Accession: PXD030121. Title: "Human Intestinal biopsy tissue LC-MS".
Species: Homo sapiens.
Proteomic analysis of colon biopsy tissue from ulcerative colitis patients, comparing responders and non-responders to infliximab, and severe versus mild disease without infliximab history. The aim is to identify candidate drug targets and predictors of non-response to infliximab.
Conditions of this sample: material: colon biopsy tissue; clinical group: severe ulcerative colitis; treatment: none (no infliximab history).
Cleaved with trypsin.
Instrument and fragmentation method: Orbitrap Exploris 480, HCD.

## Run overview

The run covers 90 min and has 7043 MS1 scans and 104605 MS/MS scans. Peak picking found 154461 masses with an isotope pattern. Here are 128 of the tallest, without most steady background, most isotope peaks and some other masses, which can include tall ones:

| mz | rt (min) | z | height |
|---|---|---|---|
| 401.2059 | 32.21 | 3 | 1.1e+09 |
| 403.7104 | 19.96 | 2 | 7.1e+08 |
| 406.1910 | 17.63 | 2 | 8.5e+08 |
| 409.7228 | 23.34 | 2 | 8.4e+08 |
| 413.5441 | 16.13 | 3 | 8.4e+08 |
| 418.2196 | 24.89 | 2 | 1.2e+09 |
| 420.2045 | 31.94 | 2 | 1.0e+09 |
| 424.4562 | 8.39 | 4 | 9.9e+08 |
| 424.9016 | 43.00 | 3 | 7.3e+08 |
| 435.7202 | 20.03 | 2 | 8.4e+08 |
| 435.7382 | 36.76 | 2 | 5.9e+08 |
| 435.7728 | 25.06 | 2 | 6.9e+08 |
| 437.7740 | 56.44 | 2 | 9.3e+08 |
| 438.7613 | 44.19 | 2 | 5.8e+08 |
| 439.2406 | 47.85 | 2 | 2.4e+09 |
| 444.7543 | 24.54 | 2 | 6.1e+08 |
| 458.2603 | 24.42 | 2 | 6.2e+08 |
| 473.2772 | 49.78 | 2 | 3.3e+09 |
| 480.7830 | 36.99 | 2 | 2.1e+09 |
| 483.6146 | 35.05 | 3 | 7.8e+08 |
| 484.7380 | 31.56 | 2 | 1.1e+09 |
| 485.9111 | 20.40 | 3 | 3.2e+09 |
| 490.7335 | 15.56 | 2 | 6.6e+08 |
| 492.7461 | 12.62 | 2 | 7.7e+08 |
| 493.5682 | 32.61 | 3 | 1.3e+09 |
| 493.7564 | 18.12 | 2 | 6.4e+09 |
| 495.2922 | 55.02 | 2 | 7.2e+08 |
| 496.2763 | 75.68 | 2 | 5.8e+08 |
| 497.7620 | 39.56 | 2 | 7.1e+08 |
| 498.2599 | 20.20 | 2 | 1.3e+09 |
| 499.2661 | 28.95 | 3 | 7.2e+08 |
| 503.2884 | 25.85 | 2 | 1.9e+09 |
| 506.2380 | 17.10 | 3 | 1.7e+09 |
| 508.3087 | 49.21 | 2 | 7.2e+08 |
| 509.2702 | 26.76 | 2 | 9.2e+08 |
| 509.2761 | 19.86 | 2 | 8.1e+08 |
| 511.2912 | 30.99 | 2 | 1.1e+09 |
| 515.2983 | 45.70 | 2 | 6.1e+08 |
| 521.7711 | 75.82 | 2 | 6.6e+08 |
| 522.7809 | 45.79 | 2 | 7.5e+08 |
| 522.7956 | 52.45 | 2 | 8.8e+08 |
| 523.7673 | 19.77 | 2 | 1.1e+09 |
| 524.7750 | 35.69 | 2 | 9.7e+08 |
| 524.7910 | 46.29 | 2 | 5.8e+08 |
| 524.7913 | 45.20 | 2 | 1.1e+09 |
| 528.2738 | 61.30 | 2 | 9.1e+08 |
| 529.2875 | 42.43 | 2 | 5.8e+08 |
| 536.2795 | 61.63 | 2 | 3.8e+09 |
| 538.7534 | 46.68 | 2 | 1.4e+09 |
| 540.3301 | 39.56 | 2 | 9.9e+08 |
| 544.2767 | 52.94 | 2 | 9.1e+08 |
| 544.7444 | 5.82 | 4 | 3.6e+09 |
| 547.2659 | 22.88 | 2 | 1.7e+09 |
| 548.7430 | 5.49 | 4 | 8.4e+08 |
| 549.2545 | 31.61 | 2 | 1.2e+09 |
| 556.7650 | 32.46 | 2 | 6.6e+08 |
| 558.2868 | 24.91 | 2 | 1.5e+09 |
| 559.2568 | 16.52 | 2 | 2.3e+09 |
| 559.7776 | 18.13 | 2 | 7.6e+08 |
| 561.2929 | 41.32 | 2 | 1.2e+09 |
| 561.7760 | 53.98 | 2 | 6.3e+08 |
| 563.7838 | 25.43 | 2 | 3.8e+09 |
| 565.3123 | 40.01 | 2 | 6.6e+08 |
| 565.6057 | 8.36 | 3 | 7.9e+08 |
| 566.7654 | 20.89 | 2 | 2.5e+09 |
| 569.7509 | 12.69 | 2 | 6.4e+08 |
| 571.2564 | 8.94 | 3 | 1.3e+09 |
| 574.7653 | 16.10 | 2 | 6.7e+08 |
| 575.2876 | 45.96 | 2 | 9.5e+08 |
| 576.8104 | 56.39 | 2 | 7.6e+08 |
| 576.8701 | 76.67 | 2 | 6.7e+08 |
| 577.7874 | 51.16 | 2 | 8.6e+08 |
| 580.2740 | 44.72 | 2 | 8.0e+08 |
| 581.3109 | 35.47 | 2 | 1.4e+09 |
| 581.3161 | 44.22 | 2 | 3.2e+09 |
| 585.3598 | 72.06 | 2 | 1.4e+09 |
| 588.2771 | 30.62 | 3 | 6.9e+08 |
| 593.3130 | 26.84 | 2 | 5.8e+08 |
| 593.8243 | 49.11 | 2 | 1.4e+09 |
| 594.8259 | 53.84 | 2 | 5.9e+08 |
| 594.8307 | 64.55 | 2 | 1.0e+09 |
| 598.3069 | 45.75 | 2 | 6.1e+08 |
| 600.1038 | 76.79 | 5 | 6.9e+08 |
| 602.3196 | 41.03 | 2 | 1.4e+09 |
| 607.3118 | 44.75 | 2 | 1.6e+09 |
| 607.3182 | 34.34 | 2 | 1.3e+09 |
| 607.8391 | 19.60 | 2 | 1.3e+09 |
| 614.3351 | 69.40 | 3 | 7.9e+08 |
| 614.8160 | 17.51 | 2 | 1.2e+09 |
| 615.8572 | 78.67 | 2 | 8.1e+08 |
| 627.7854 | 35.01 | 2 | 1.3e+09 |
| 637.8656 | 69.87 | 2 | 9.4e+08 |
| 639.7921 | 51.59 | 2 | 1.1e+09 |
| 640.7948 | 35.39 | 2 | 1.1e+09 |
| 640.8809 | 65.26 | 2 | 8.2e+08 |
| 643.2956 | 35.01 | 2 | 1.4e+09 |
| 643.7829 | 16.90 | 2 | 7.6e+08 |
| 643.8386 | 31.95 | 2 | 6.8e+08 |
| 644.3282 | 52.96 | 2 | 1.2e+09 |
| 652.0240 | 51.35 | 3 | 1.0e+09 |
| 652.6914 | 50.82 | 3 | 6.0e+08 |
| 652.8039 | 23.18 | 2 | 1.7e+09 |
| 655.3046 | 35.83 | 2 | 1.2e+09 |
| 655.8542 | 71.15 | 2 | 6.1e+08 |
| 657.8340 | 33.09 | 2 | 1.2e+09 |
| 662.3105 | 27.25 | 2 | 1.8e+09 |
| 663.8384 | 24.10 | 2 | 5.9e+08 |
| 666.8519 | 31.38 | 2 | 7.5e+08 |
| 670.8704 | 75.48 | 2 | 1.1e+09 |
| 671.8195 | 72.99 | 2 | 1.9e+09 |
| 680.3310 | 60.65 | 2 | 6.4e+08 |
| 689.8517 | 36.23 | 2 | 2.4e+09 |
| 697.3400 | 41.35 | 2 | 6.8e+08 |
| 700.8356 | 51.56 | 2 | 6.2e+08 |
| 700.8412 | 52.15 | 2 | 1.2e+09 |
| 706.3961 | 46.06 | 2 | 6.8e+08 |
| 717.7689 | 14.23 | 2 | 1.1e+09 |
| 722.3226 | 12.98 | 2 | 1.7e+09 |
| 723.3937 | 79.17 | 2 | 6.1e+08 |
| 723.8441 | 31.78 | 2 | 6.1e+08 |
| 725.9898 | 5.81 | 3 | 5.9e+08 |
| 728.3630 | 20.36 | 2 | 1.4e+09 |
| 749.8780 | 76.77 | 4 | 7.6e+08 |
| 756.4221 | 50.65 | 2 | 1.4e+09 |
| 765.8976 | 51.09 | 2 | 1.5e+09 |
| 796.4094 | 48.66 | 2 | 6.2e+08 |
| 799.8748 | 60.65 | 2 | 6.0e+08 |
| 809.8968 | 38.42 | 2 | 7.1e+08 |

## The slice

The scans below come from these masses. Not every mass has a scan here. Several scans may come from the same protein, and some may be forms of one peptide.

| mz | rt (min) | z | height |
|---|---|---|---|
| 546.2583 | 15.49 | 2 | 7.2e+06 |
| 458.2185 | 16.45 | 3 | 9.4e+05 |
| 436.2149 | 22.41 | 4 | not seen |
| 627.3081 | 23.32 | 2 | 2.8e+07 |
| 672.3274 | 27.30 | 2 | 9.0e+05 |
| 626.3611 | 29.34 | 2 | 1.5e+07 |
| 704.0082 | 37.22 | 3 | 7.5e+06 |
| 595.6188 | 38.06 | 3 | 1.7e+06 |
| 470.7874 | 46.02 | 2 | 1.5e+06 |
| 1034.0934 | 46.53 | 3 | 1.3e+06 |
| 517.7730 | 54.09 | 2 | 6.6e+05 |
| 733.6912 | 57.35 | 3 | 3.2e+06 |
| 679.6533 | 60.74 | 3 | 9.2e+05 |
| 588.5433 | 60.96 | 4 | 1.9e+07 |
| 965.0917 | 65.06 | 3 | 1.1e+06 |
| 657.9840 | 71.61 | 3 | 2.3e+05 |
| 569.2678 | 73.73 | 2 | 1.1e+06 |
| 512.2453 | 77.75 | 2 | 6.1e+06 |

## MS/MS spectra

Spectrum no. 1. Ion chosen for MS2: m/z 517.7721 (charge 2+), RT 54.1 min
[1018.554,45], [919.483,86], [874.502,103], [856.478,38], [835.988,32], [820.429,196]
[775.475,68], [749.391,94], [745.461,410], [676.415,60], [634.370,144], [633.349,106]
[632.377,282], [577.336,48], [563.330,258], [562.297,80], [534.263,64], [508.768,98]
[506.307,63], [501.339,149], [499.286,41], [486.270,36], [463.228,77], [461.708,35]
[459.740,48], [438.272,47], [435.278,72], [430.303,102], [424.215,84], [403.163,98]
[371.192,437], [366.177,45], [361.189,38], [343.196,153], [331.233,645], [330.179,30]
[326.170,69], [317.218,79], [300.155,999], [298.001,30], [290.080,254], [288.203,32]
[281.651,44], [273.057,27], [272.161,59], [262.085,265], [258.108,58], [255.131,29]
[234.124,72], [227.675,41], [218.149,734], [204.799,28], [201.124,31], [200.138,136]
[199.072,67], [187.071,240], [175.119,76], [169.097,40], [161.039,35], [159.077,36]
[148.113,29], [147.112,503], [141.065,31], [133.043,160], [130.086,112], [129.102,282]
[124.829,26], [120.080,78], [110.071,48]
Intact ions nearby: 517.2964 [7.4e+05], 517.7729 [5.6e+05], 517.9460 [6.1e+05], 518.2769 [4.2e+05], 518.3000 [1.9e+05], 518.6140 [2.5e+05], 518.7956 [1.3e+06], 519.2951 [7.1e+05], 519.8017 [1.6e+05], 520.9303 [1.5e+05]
Candidates, best first:
* C(cam)ELMALGLK (prob. 0.99)
Marked peaks: 129.10 (y1-H2O), 130.09 (y1-NH3), 133.04 (a1), 147.11 (y1), 262.09 (a2), 290.08 (b2), 317.22 (y3), 403.16 (b3), 430.30 (y4), 501.34 (y5), 508.77 (precursor-H2O^2), 632.38 (y6), 745.46 (y7), 874.50 (y8)
Likely also present: APVEHVVADAGAFLR (3+, m/z 517.95): 169.10 (b2), 175.12 (y1), 288.20 (y2), 506.31 (y4), 534.26 (b5), 563.33 (y5), 749.39 (y7), 820.43 (y8)

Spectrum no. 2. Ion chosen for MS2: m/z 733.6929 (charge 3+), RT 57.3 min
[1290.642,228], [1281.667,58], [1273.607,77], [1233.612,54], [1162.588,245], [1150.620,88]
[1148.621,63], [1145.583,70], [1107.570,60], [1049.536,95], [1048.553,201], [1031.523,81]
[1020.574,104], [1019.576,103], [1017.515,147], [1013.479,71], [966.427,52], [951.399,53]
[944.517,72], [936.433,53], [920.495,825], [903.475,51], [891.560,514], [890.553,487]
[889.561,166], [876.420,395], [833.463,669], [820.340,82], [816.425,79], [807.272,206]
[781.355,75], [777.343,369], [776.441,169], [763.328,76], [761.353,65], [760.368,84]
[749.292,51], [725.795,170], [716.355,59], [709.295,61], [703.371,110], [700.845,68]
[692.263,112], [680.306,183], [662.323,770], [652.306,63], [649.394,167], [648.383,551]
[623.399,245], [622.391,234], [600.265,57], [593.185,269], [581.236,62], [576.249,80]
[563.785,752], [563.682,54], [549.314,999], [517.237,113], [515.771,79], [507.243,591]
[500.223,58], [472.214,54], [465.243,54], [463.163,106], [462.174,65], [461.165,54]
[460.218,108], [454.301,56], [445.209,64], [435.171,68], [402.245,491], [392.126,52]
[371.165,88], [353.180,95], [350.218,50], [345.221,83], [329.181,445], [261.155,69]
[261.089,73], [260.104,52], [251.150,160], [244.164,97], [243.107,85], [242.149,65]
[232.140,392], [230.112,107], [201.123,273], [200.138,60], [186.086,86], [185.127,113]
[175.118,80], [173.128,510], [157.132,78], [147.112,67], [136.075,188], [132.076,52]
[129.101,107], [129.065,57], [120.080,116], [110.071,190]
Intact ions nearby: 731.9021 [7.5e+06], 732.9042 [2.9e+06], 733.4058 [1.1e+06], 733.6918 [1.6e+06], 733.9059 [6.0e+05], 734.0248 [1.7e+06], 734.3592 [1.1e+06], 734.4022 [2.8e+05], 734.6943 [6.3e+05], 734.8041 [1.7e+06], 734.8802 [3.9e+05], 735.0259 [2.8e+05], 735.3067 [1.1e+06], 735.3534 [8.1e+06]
Candidates, best first:
* SLQMGYTQGANQSGQVFGLGR (prob. 0.99)
Marked peaks: 120.08 (imm F), 129.07 (int(GA)), 136.08 (imm Y), 173.13 (a2), 175.12 (y1), 186.09 (int(QG)), 201.12 (b2), 230.11 (int(TQ)), 232.14 (y2), 242.15 (int(LQ)), 243.11 (int(NQ)), 260.10 (int(QM)), 329.18 (b3), 345.22 (y3), 371.17 (int(QGAN)), 402.25 (y4), 460.22 (b4), 500.22 (b5-NH3), 515.77 (y10-H2O^2), 517.24 (b5), 549.31 (y5), 648.38 (y6), 680.31 (b6), 700.85 (y14-H2O^2), 776.44 (y7), 781.36 (b7), 816.43 (y8-NH3), 833.46 (y8), 903.48 (y9-NH3), 920.50 (y9), 966.43 (b9), 1031.52 (y10-NH3), 1048.55 (y10), 1145.58 (y11-NH3), 1162.59 (y11), 1290.64 (y13)

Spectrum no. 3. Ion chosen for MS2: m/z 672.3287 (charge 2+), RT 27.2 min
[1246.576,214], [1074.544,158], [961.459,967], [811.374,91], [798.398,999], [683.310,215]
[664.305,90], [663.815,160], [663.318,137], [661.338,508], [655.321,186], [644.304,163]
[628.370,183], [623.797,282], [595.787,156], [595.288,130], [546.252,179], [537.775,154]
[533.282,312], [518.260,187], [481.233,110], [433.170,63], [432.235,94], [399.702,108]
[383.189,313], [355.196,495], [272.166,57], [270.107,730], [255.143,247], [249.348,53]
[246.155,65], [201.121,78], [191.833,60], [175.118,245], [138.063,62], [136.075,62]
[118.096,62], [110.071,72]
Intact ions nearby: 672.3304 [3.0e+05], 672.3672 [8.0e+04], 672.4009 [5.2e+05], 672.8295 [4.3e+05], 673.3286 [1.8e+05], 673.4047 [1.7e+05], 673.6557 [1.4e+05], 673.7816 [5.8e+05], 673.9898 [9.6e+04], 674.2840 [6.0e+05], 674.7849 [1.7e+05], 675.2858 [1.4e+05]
Candidates, best first:
* PGDIYHQTWAR (prob. 0.99)
Marked peaks: 110.07 (imm H), 136.08 (imm Y), 175.12 (y1), 246.16 (y2), 270.11 (b3), 355.20 (a4), 383.19 (b4), 399.70 (y6^2), 432.24 (y3), 481.23 (y7^2), 518.26 (a5), 533.28 (y4), 537.78 (y8^2), 546.25 (b5), 595.29 (y9^2), 595.79 (y9^2 13C), 623.80 (y10^2), 655.32 (a6), 661.34 (y5), 663.32 (precursor-H2O^2), 663.82 (precursor-NH3^2), 683.31 (b6), 798.40 (y6), 811.37 (b7), 961.46 (y7), 1074.54 (y8)

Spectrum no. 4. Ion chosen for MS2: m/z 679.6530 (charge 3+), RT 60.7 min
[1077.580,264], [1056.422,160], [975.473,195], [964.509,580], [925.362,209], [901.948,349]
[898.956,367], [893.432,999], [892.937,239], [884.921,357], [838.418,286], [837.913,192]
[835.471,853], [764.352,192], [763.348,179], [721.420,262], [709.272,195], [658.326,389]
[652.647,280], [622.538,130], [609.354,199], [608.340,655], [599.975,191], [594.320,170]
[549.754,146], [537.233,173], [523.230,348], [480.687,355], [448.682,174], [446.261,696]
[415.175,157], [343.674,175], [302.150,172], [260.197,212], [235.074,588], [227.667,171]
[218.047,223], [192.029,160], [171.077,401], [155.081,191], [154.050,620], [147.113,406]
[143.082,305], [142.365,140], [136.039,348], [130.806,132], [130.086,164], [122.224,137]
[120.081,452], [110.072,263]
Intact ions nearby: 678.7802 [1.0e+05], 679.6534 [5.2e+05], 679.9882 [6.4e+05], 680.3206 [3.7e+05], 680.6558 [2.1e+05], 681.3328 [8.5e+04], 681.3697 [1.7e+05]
Candidates, best first:
* SM(ox)QNW(diox)HQLENLSNFIK (prob. 0.85)
Marked peaks: 110.07 (imm H), 120.08 (imm F), 130.09 (y1-NH3), 147.11 (y1), 171.08 (b2-CH4SO), 235.07 (b2), 260.20 (y2), 480.69 (b7^2), 537.23 (b8^2), 594.32 (y10-H2O^2), 608.34 (y5), 658.33 (precursor-CH4SO^3), 721.42 (y6), 835.47 (y7), 837.91 (y13^2), 838.42 (y13^2 13C), 892.94 (y14-H2O^2), 893.43 (y14-NH3^2), 901.95 (y14^2), 964.51 (y8), 975.47 (y15^2), 1056.42 (b8-NH3), 1077.58 (y9)

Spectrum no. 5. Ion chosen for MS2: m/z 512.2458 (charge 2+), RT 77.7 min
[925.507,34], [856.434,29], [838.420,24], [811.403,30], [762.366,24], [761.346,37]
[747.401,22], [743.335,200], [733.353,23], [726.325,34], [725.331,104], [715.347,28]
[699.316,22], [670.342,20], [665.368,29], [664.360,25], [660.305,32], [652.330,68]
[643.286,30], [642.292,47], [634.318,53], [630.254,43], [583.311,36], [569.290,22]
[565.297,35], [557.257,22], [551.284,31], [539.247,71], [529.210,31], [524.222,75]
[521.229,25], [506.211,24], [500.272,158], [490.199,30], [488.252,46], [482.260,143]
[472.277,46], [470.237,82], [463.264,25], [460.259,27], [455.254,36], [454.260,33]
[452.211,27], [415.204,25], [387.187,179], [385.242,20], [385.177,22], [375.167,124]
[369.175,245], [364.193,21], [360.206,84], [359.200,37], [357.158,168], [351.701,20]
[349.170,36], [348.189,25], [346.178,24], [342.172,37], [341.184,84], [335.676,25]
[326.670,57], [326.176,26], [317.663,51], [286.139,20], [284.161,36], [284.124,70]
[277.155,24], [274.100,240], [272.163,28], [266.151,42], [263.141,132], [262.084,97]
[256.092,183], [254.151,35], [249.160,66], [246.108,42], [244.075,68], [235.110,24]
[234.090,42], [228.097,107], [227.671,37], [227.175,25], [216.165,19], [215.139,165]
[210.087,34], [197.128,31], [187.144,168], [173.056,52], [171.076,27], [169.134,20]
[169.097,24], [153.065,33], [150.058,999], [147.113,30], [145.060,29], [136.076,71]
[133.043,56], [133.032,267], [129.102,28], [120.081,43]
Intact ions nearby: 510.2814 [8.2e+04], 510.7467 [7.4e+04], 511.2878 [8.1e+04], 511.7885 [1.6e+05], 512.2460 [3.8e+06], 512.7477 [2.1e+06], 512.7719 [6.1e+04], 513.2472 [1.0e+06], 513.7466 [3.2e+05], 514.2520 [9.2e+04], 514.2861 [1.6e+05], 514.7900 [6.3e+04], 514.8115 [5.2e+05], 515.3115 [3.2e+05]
Candidates, best first:
* DGTILC(cam)TLM (prob. 0.99)
Marked peaks: 133.04 (imm C(cam)), 145.06 (a2), 150.06 (y1), 173.06 (b2), 187.14 (int(TI-CO)), 197.13 (int(TI-H2O)), 215.14 (int(TI)), 227.18 (int(IL)), 234.09 (int(C(cam)T-CO)), 244.08 (int(C(cam)T-H2O)), 246.11 (a3), 256.09 (b3-H2O), 262.08 (int(C(cam)T)), 263.14 (y2), 274.10 (b3), 346.18 (y3-H2O), 357.16 (int(LC(cam)T-H2O)), 364.19 (y3), 369.18 (b4-H2O), 375.17 (int(LC(cam)T)), 385.24 (int(GTIL)), 387.19 (b4), 472.28 (a5), 482.26 (b5-H2O), 488.25 (int(TILC(cam))), 500.27 (b5), 506.21 (y4-H2O), 524.22 (y4), 642.29 (b6-H2O), 660.31 (b6), 733.35 (a7), 743.34 (b7-H2O), 761.35 (b7), 856.43 (b8-H2O)

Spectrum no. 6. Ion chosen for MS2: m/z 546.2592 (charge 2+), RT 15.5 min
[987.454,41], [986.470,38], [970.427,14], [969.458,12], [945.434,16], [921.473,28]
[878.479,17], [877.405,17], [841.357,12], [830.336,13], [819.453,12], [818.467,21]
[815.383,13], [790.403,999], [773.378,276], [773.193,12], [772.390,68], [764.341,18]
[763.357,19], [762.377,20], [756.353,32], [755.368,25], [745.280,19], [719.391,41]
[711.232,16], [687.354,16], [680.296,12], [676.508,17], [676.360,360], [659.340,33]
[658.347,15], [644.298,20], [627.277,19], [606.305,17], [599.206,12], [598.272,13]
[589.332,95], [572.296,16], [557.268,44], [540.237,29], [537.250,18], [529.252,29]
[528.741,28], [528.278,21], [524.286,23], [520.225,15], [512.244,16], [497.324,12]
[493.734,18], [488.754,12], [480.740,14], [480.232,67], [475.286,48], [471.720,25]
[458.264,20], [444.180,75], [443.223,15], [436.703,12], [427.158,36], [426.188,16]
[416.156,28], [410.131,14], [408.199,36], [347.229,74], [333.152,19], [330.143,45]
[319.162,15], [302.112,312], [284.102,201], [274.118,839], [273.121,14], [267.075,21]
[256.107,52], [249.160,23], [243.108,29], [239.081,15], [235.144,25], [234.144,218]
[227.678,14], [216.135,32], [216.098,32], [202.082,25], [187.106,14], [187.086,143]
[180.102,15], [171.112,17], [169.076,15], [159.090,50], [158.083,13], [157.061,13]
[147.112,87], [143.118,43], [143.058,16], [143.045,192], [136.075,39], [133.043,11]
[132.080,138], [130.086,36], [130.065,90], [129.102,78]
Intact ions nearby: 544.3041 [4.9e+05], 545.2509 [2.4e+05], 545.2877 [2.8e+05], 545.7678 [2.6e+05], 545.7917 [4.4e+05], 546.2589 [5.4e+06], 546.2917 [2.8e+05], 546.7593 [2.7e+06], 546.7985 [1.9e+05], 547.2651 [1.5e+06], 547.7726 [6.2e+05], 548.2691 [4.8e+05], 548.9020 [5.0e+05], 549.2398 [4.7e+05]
Candidates, best first:
* DWNSNQISK (prob. 0.99)
Marked peaks: 129.10 (y1-H2O), 130.09 (y1-NH3), 147.11 (y1), 159.09 (imm W), 202.08 (int(NS)), 216.14 (y2-H2O), 234.14 (y2), 243.11 (int(NQ)), 274.12 (a2), 284.10 (b2-H2O), 302.11 (b2), 330.14 (int(SNQ)), 347.23 (y3), 416.16 (b3), 443.22 (int(SNQI)), 444.18 (int(NSNQ)), 458.26 (y4-NH3), 475.29 (y4), 480.23 (y8-NH3^2), 537.25 (precursor-H2O^2), 589.33 (y5), 658.35 (y6-H2O), 659.34 (y6-NH3), 676.36 (y6), 772.39 (y7-H2O), 773.38 (y7-NH3), 790.40 (y7)

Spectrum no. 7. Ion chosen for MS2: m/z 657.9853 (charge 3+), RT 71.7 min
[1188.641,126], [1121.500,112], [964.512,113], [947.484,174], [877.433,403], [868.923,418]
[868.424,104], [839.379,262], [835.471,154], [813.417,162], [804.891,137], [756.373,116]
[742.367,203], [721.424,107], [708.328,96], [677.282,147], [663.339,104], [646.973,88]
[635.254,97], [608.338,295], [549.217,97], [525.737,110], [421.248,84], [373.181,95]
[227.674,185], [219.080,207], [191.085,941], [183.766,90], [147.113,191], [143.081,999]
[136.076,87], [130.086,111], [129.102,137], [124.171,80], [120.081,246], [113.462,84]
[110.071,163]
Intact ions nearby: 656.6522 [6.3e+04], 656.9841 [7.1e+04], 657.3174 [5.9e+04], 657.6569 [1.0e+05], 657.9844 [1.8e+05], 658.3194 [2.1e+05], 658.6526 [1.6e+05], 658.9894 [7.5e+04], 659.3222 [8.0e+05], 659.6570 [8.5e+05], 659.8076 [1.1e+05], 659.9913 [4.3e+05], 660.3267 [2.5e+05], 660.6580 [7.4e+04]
Against scan 4, the neutral mass is about 65.00 Da lighter. Recurring here: that scan's y1, y5, y6, y7 and y8.
Candidates, best first:
* SMQNWHQ(-nh3)LENLSNFIK (prob. 0.60)
* SMQN(-nh3)WHQLENLSNFIK (prob. 0.10)
Marked peaks (top candidate): 110.07 (imm H), 120.08 (imm F), 129.10 (y1-H2O), 130.09 (y1-NH3), 147.11 (y1), 191.09 (a2), 219.08 (b2), 549.22 (int(NWHQ(-nh3))), 608.34 (y5), 663.34 (y11^2), 721.42 (y6), 756.37 (y12^2), 804.89 (y13-NH3^2), 813.42 (y13^2), 835.47 (y7), 868.42 (y14-H2O^2), 868.92 (y14-NH3^2), 877.43 (y14^2), 947.48 (y8-NH3), 964.51 (y8), 1188.64 (y10)

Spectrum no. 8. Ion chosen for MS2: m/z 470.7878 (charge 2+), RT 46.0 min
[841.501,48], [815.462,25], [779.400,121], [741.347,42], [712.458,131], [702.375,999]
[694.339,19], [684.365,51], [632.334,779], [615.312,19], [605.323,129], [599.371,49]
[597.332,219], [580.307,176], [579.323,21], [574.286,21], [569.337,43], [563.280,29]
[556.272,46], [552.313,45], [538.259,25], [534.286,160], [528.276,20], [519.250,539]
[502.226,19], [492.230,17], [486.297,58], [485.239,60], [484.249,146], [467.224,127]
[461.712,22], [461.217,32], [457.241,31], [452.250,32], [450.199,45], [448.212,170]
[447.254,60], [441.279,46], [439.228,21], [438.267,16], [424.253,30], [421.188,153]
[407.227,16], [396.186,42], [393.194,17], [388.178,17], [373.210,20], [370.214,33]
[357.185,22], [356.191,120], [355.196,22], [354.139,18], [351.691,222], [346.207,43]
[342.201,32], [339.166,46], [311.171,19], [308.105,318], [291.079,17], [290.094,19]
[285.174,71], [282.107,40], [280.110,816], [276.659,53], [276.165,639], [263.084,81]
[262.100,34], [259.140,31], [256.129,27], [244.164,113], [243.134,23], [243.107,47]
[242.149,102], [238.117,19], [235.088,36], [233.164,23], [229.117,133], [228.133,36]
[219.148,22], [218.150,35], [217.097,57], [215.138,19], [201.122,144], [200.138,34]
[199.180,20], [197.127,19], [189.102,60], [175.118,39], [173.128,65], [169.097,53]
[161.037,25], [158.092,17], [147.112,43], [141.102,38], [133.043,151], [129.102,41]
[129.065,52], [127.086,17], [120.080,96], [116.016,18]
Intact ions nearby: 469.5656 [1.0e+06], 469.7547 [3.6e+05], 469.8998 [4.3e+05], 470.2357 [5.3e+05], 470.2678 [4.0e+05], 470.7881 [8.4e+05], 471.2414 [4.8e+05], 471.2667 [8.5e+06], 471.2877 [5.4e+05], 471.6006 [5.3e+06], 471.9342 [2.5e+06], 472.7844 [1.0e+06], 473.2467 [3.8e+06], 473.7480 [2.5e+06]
Candidates, best first:
* VELILEPK (prob. 0.90)
Marked peaks: 129.10 (y1-H2O), 147.11 (y1), 201.12 (a2), 229.12 (b2), 244.16 (y2), 342.20 (b3), 355.20 (y3-H2O), 373.21 (y3), 599.37 (y5), 712.46 (y6), 841.50 (y7)

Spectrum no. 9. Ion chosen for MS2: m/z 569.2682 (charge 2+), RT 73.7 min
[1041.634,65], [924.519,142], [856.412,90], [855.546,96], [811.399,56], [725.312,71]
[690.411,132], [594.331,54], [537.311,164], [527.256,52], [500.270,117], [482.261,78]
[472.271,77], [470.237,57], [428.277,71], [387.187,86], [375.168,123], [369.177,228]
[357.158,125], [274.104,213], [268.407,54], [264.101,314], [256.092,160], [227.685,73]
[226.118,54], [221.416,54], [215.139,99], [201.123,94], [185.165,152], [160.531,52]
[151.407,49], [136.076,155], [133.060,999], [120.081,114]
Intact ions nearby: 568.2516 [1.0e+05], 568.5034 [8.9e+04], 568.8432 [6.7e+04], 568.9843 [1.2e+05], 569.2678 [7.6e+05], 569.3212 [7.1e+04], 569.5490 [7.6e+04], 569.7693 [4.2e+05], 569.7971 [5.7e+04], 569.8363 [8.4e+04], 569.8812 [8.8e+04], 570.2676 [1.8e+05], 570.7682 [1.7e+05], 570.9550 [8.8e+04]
Compared with scan 5, this peptide measures about 114.04 Da heavier. Shared peaks include scan 5's b3, b4 and b5. Shifted by that mass: that scan's y1 to 264.10 (y2 here).
Candidates, best first:
* DGTILC(cam)TLMN (prob. 0.99)
Marked peaks: 133.06 (y1), 215.14 (int(TI)), 256.09 (b3-H2O), 264.10 (y2), 274.10 (b3), 357.16 (int(LC(cam)T-H2O)), 369.18 (b4-H2O), 375.17 (int(LC(cam)T)), 387.19 (b4), 482.26 (b5-H2O), 500.27 (b5)

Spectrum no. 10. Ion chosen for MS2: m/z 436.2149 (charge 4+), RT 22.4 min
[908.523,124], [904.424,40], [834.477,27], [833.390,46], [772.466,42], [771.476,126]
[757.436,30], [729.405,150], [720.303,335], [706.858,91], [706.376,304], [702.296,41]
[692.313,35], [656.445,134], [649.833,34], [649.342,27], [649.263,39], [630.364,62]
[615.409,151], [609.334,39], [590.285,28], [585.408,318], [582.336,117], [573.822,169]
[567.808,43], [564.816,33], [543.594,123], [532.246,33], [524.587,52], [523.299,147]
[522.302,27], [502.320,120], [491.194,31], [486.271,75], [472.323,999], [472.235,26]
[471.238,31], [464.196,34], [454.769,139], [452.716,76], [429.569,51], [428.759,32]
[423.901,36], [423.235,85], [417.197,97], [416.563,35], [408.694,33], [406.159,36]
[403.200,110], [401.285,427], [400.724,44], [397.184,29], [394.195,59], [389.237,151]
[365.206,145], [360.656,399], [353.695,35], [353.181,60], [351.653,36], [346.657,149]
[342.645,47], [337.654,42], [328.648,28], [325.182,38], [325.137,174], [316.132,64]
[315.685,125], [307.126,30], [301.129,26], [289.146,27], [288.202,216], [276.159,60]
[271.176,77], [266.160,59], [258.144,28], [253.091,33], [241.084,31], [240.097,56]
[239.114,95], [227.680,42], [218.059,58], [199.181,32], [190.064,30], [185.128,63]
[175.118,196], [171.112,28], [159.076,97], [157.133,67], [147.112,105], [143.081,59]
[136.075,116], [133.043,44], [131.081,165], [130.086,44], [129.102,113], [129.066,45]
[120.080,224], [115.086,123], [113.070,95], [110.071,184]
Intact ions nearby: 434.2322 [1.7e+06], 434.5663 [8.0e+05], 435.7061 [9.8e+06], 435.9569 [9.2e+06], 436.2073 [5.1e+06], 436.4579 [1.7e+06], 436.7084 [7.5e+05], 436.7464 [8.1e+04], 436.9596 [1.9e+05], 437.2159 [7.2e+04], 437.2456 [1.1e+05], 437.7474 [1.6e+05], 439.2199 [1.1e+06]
Candidates, best first:
* LGC(cam)NYYHKPSVFTR (prob. 0.99)
Marked peaks: 110.07 (imm H), 120.08 (imm F), 133.04 (imm C(cam)), 136.08 (imm Y), 171.11 (b2), 175.12 (y1), 353.70 (y6^2), 423.24 (y3), 471.24 (y11^3), 486.27 (y8^2), 522.30 (y4), 524.59 (y12^3), 543.59 (y13^3), 567.81 (y9^2), 609.33 (y5), 649.34 (y10^2), 706.38 (y6), 834.48 (y7)
Likely also present: GTTHHDALAILR (3+, m/z 435.57): 159.08 (b2), 288.20 (y2), 397.18 (b4), 401.29 (y3), 472.32 (y4), 585.41 (y5), 649.26 (b6), 656.45 (y6), 720.30 (b7), 771.48 (y7), 833.39 (b8), 904.42 (b9), 908.52 (y8)

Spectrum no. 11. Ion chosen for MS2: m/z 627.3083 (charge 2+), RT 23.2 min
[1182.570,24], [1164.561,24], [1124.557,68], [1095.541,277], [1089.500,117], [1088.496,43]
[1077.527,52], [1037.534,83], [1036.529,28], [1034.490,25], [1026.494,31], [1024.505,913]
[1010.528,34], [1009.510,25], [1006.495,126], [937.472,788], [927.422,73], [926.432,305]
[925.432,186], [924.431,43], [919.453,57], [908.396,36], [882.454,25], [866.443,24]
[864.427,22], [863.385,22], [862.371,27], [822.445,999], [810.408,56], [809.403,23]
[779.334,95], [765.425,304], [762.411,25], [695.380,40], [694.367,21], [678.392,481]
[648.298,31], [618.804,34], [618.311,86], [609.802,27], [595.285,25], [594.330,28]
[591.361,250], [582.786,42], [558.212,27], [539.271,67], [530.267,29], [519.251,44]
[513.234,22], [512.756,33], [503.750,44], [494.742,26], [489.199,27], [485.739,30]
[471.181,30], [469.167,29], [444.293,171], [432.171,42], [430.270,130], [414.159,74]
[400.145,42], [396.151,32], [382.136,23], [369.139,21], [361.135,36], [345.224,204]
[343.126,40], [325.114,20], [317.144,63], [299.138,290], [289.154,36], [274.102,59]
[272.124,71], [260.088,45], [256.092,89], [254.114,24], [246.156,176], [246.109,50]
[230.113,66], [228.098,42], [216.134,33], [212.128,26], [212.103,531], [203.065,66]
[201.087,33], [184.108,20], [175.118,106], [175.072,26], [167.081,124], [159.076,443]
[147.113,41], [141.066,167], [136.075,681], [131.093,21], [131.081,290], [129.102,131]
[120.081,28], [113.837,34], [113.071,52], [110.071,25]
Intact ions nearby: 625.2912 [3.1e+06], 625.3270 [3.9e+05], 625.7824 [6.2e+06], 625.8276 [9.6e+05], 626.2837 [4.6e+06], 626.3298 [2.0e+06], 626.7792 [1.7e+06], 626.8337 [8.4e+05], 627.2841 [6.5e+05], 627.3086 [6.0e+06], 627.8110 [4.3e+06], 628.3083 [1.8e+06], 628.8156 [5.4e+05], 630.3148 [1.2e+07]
Candidates, best first:
* ASASDGSSFVVAR (prob. 0.99)
Marked peaks: 120.08 (imm F), 131.08 (a2), 141.07 (b2-H2O), 159.08 (b2), 175.07 (int(SS)), 175.12 (y1), 203.07 (int(SD)), 212.10 (b3-H2O), 228.10 (int(SAS-H2O)), 230.11 (b3), 246.11 (int(SAS)), 246.16 (y2), 256.09 (int(ASD-H2O)), 260.09 (int(SDG)), 274.10 (int(ASD)), 299.14 (b4-H2O), 317.14 (b4), 345.22 (y3), 361.14 (int(SASD)), 414.16 (b5-H2O), 432.17 (b5), 444.29 (y4), 471.18 (b6-H2O), 503.75 (y10-H2O^2), 512.76 (y10^2), 539.27 (y11-H2O^2), 558.21 (b7-H2O), 582.79 (y12-H2O^2), 591.36 (y5), 678.39 (y6), 765.43 (y7), 822.45 (y8), 919.45 (y9-H2O), 937.47 (y9), 1006.50 (y10-H2O), 1024.51 (y10), 1077.53 (y11-H2O), 1095.54 (y11), 1164.56 (y12-H2O), 1182.57 (y12)

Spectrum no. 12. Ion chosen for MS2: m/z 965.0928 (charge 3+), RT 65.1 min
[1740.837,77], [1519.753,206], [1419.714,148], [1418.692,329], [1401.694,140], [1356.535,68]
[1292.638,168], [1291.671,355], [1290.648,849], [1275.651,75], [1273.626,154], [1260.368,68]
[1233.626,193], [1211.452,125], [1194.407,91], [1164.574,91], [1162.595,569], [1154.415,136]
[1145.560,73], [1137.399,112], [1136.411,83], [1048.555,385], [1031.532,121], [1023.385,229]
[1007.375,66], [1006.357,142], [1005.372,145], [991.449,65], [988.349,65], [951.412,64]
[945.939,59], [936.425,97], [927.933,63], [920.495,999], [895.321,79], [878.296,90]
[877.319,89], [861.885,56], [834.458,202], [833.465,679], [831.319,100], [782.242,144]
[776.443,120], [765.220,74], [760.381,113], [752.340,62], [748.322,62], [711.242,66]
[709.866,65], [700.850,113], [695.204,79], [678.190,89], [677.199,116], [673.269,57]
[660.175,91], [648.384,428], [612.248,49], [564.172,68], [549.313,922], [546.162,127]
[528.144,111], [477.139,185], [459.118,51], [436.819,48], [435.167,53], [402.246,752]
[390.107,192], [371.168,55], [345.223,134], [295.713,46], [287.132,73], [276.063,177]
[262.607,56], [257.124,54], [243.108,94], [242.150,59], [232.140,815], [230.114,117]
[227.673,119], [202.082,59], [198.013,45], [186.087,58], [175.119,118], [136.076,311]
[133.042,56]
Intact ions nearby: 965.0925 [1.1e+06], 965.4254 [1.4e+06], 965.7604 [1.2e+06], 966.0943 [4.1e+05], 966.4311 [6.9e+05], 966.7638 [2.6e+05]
Compared with scan 2, the neutral mass is about 694.20 Da heavier. Shared peaks include scan 2's y5, y6, y7, y8, y9, y10, y11 and y13. Moved by the same mass: scan 2's b2 to 895.32 (b8 here), b3 to 1023.39 (b9 here), b4 to 1154.42 (b10 here), b5 to 1211.45 (b11 here).
Candidates, best first:
* C(cam)DNSSMSLQMGYTQGANQSGQVFGLGR (prob. 0.99)
Marked peaks: 133.04 (a1), 136.08 (imm Y), 175.12 (y1), 186.09 (int(QG)), 202.08 (int(NS)), 230.11 (int(TQ)), 232.14 (y2), 242.15 (int(LQ)), 243.11 (int(NQ)), 257.12 (int(QGA)), 276.06 (b2), 287.13 (int(TQG)), 345.22 (y3), 371.17 (int(QGAN)), 390.11 (b3), 402.25 (y4), 477.14 (b4), 546.16 (b5-H2O), 549.31 (y5), 564.17 (b5), 648.38 (y6), 677.20 (b6-H2O), 678.19 (b6-NH3), 695.20 (b6), 700.85 (y14-H2O^2), 709.87 (y14^2), 760.38 (y15^2), 765.22 (b7-NH3), 776.44 (y7), 782.24 (b7), 833.47 (y8), 877.32 (b8-H2O), 878.30 (b8-NH3), 895.32 (b8), 920.50 (y9), 991.45 (y19-NH3^2), 1005.37 (b9-H2O), 1006.36 (b9-NH3), 1023.39 (b9), 1031.53 (y10-NH3), 1048.56 (y10), 1136.41 (b10-H2O), 1137.40 (b10-NH3), 1145.56 (y11-NH3), 1154.42 (b10), 1162.60 (y11), 1194.41 (b11-NH3), 1211.45 (b11), 1233.63 (y12), 1273.63 (y13-NH3), 1290.65 (y13), 1401.69 (y14-NH3), 1418.69 (y14), 1519.75 (y15)

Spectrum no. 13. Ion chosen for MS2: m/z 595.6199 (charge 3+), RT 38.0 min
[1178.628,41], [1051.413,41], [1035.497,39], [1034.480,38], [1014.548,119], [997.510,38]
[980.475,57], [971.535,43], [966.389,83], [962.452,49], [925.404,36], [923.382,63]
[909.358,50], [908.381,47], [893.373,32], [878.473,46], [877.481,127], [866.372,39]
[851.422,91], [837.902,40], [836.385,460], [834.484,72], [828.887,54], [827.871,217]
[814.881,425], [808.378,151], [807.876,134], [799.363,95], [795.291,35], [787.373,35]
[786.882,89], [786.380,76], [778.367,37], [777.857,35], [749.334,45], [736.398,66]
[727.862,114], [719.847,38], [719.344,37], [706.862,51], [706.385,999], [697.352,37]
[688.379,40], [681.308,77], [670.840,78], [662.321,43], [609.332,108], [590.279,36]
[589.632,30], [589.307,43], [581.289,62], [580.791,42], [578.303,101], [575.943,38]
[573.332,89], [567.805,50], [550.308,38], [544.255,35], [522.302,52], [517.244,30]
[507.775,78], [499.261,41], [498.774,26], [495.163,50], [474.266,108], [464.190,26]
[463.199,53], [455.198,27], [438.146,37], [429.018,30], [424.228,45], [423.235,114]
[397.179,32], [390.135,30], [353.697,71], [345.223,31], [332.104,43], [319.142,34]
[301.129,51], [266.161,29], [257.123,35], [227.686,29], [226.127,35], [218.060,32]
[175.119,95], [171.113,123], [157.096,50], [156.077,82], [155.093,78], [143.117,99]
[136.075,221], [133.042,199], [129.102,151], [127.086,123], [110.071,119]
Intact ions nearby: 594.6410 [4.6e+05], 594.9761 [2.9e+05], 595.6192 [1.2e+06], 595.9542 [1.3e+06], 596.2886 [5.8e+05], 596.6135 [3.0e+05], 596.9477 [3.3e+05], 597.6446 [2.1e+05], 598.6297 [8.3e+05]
Relative to scan 10, the neutral mass is about 43.01 Da heavier. Recurring here: that scan's b2, y1, y3, y4, y5, y6 and y6^2. Shifted by that mass, divided by the ion's charge: that scan's y7 to 877.48, y8^2 to 507.78, y9^2 to 589.31, y10^2 to 670.84.
Candidates, best first:
* LGC(cam)NYYHK(carb)PSVFTR (prob. 0.90)
Marked peaks: 110.07 (imm H), 133.04 (imm C(cam)), 136.08 (imm Y), 143.12 (a2), 171.11 (b2), 175.12 (y1), 218.06 (int(GC(cam))), 301.13 (int(YH)), 332.10 (int(GC(cam)N)), 353.70 (y6^2), 423.24 (y3), 438.15 (int(C(cam)NY)), 464.19 (int(YYH)), 495.16 (int(GC(cam)NY)), 498.77 (y8-H2O^2), 499.26 (y8-NH3^2), 507.78 (y8^2), 522.30 (y4), 580.79 (y9-NH3^2), 589.31 (y9^2), 609.33 (y5), 662.32 (y10-NH3^2), 670.84 (y10^2), 688.38 (y6-H2O), 706.39 (y6), 719.34 (y11-NH3^2), 719.85 (y11-NH3^2 13C), 727.86 (y11^2), 799.36 (y12-NH3^2), 807.88 (y12^2), 808.38 (y12^2 13C), 827.87 (y13-NH3^2), 836.39 (y13^2), 877.48 (y7), 908.38 (b7), 997.51 (y8-NH3), 1014.55 (y8)

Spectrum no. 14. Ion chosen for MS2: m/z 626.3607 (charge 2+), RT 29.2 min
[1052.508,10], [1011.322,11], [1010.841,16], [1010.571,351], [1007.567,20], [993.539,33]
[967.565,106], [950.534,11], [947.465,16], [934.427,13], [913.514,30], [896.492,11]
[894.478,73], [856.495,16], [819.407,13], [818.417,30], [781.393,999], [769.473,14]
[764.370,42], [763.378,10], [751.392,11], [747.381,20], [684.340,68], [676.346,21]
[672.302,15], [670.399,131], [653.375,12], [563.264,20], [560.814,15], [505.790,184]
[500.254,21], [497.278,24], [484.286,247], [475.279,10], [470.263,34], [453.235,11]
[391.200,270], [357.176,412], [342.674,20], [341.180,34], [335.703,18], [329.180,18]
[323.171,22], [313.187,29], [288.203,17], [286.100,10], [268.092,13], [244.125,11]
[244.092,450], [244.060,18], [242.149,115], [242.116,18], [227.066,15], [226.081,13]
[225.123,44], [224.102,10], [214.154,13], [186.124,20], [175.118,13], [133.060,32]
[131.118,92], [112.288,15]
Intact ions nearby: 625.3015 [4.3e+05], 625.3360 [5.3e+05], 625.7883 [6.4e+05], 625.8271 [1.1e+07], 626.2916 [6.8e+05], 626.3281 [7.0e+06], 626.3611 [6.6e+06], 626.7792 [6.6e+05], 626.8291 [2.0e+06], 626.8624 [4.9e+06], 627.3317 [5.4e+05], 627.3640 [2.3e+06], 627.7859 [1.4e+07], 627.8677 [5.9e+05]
Candidates, best first:
* LQPGSVPK(carb)INR (prob. 0.80)
Marked peaks: 175.12 (y1), 214.15 (a2), 225.12 (b2-NH3), 242.15 (b2), 335.70 (y5^2), 341.18 (int(PGSV)), 497.28 (y9-NH3^2), 505.79 (y9^2), 560.81 (y10-H2O^2), 653.38 (y5-NH3), 670.40 (y5), 769.47 (y6), 856.50 (y7), 896.49 (y8-NH3), 913.51 (y8), 993.54 (y9-NH3), 1010.57 (y9)

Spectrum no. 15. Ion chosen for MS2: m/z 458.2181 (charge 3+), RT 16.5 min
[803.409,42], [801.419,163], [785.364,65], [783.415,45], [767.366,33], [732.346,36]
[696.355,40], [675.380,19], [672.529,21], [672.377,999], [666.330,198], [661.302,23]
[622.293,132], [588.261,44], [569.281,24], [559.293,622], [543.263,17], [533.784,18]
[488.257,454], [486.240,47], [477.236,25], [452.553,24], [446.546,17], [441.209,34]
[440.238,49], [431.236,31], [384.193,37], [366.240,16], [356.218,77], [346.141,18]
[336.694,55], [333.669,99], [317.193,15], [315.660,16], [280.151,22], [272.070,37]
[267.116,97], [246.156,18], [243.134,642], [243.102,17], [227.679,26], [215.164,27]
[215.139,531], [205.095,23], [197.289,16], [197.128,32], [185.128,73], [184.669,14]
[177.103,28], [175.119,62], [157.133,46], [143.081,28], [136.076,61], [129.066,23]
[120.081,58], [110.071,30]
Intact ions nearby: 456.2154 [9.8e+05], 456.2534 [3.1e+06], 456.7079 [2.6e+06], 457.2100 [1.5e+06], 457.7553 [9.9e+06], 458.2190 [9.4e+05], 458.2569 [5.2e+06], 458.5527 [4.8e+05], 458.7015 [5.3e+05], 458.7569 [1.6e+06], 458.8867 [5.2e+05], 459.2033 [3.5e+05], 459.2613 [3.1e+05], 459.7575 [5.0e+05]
Candidates, best first:
* QC(cam)LGFTPEHQR (prob. 0.90)
Marked peaks: 110.07 (imm H), 120.08 (imm F), 175.12 (y1), 272.07 (b2-NH3), 333.67 (y5^2), 384.19 (y6^2), 440.24 (y3), 477.24 (y8-H2O^2), 486.24 (y8^2), 533.78 (y9-H2O^2), 569.28 (y4), 588.26 (b5-H2O), 666.33 (y5), 767.37 (y6)

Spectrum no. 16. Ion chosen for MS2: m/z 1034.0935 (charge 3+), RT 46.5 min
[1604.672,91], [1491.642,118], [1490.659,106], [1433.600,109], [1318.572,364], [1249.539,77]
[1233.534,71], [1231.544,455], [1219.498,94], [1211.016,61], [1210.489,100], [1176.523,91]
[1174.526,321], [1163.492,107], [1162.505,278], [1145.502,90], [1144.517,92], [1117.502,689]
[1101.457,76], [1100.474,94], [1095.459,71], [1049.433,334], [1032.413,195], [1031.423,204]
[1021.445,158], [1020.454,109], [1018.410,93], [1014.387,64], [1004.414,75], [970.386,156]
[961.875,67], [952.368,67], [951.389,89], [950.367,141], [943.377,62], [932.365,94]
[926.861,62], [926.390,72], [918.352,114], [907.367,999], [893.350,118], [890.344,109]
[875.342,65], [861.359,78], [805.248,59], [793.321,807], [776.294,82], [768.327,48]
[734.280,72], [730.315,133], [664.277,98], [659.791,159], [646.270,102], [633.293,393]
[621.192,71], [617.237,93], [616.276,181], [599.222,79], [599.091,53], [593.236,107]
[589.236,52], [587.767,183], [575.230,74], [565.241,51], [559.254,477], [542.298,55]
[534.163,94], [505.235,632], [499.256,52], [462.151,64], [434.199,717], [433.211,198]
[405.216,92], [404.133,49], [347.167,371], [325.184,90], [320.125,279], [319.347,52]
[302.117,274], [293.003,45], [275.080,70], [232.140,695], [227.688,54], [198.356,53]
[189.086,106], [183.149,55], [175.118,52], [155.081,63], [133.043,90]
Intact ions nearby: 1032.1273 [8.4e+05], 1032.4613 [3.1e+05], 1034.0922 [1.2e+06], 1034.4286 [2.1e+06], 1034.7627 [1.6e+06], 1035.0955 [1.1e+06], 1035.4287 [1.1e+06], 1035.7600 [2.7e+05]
Candidates, best first:
* TSMIC(cam)AGGDGVISSC(cam)NGDSGGPLNC(cam)QASDGR (prob. 0.99)
Marked peaks: 133.04 (imm C(cam)), 155.08 (int(GP)), 175.12 (y1), 189.09 (b2), 232.14 (y2), 275.08 (int(C(cam)N)), 302.12 (b3-H2O), 320.13 (b3), 325.18 (int(PLN)), 347.17 (y3), 405.22 (a4), 433.21 (b4), 434.20 (y4), 505.24 (y5), 559.25 (y10^2), 565.24 (a5), 575.23 (b5-H2O), 587.77 (y11^2), 593.24 (b5), 616.28 (y12^2), 633.29 (y6), 646.27 (b6-H2O), 659.79 (y13^2), 664.28 (b6), 776.29 (y7-NH3), 793.32 (y7), 875.34 (b9-H2O), 890.34 (y8-NH3), 893.35 (b9), 907.37 (y8), 932.37 (b10-H2O), 950.37 (b10), 1020.45 (y9), 1021.45 (a11), 1031.42 (b11-H2O), 1049.43 (b11), 1095.46 (y22-H2O^2), 1100.47 (y10-NH3), 1117.50 (y10), 1144.52 (b12-H2O), 1162.51 (b12), 1174.53 (y11), 1210.49 (y25-NH3^2), 1231.54 (y12), 1249.54 (b13), 1318.57 (y13), 1433.60 (y14), 1604.67 (y16)

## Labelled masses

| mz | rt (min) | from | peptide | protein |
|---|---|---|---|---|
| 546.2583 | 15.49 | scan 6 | DWNSNQISK | CELA2A |
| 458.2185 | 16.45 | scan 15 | QC(cam)LGFTPEHQR | GBA1 |
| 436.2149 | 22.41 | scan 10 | LGC(cam)NYYHKPSVFTR | CELA2A |
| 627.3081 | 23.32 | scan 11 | ASASDGSSFVVAR | GLIPR2 |
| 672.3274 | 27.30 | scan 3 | PGDIYHQTWAR | GBA1 |
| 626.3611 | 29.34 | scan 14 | LQPGSVPK(carb)INR (uncertain) | CNN2, if the peptide is right |
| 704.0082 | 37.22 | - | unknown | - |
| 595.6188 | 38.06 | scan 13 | LGC(cam)NYYHK(carb)PSVFTR | CELA2A |
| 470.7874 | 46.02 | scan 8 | VELILEPK | WASHC2C (or a close relative) |
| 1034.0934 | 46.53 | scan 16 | TSMIC(cam)AGGDGVISSC(cam)NGDSGGPLNC(cam)QASDGR | CELA2A |
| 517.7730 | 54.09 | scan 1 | C(cam)ELMALGLK | SDE2 |
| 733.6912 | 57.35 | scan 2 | SLQMGYTQGANQSGQVFGLGR | CNN2 |
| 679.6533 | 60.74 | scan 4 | SM(ox)QNW(diox)HQLENLSNFIK | CNN2 |
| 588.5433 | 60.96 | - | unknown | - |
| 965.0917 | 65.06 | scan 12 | C(cam)DNSSMSLQMGYTQGANQSGQVFGLGR | CNN2 |
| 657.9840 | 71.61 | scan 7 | SMQNWHQ(-nh3)LENLSNFIK (uncertain) | CNN2, if the peptide is right |
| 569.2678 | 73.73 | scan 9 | DGTILC(cam)TLMN | CNN2 |
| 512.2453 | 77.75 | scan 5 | DGTILC(cam)TLM | CNN2 |

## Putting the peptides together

- Scans 2, 4, 5, 9 and 12: 5 peptides of Calponin-2 (CNN2, Q99439). These scans cover residues 56-65, 78-93 and 240-266 of its 309 residues. Scans 7 and 14 may belong here too.
- Scans 3 and 15: 2 peptides of Lysosomal acid glucosylceramidase (GBA1, P04062). These scans cover residues 240-250 and 286-296 of its 536 residues.
- Scans 6, 10, 13 and 16: 3 peptides of Chymotrypsin-like elastase family member 2A (CELA2A, P08217). These scans cover residues 110-118, 198-228 and 241-254 of its 269 residues.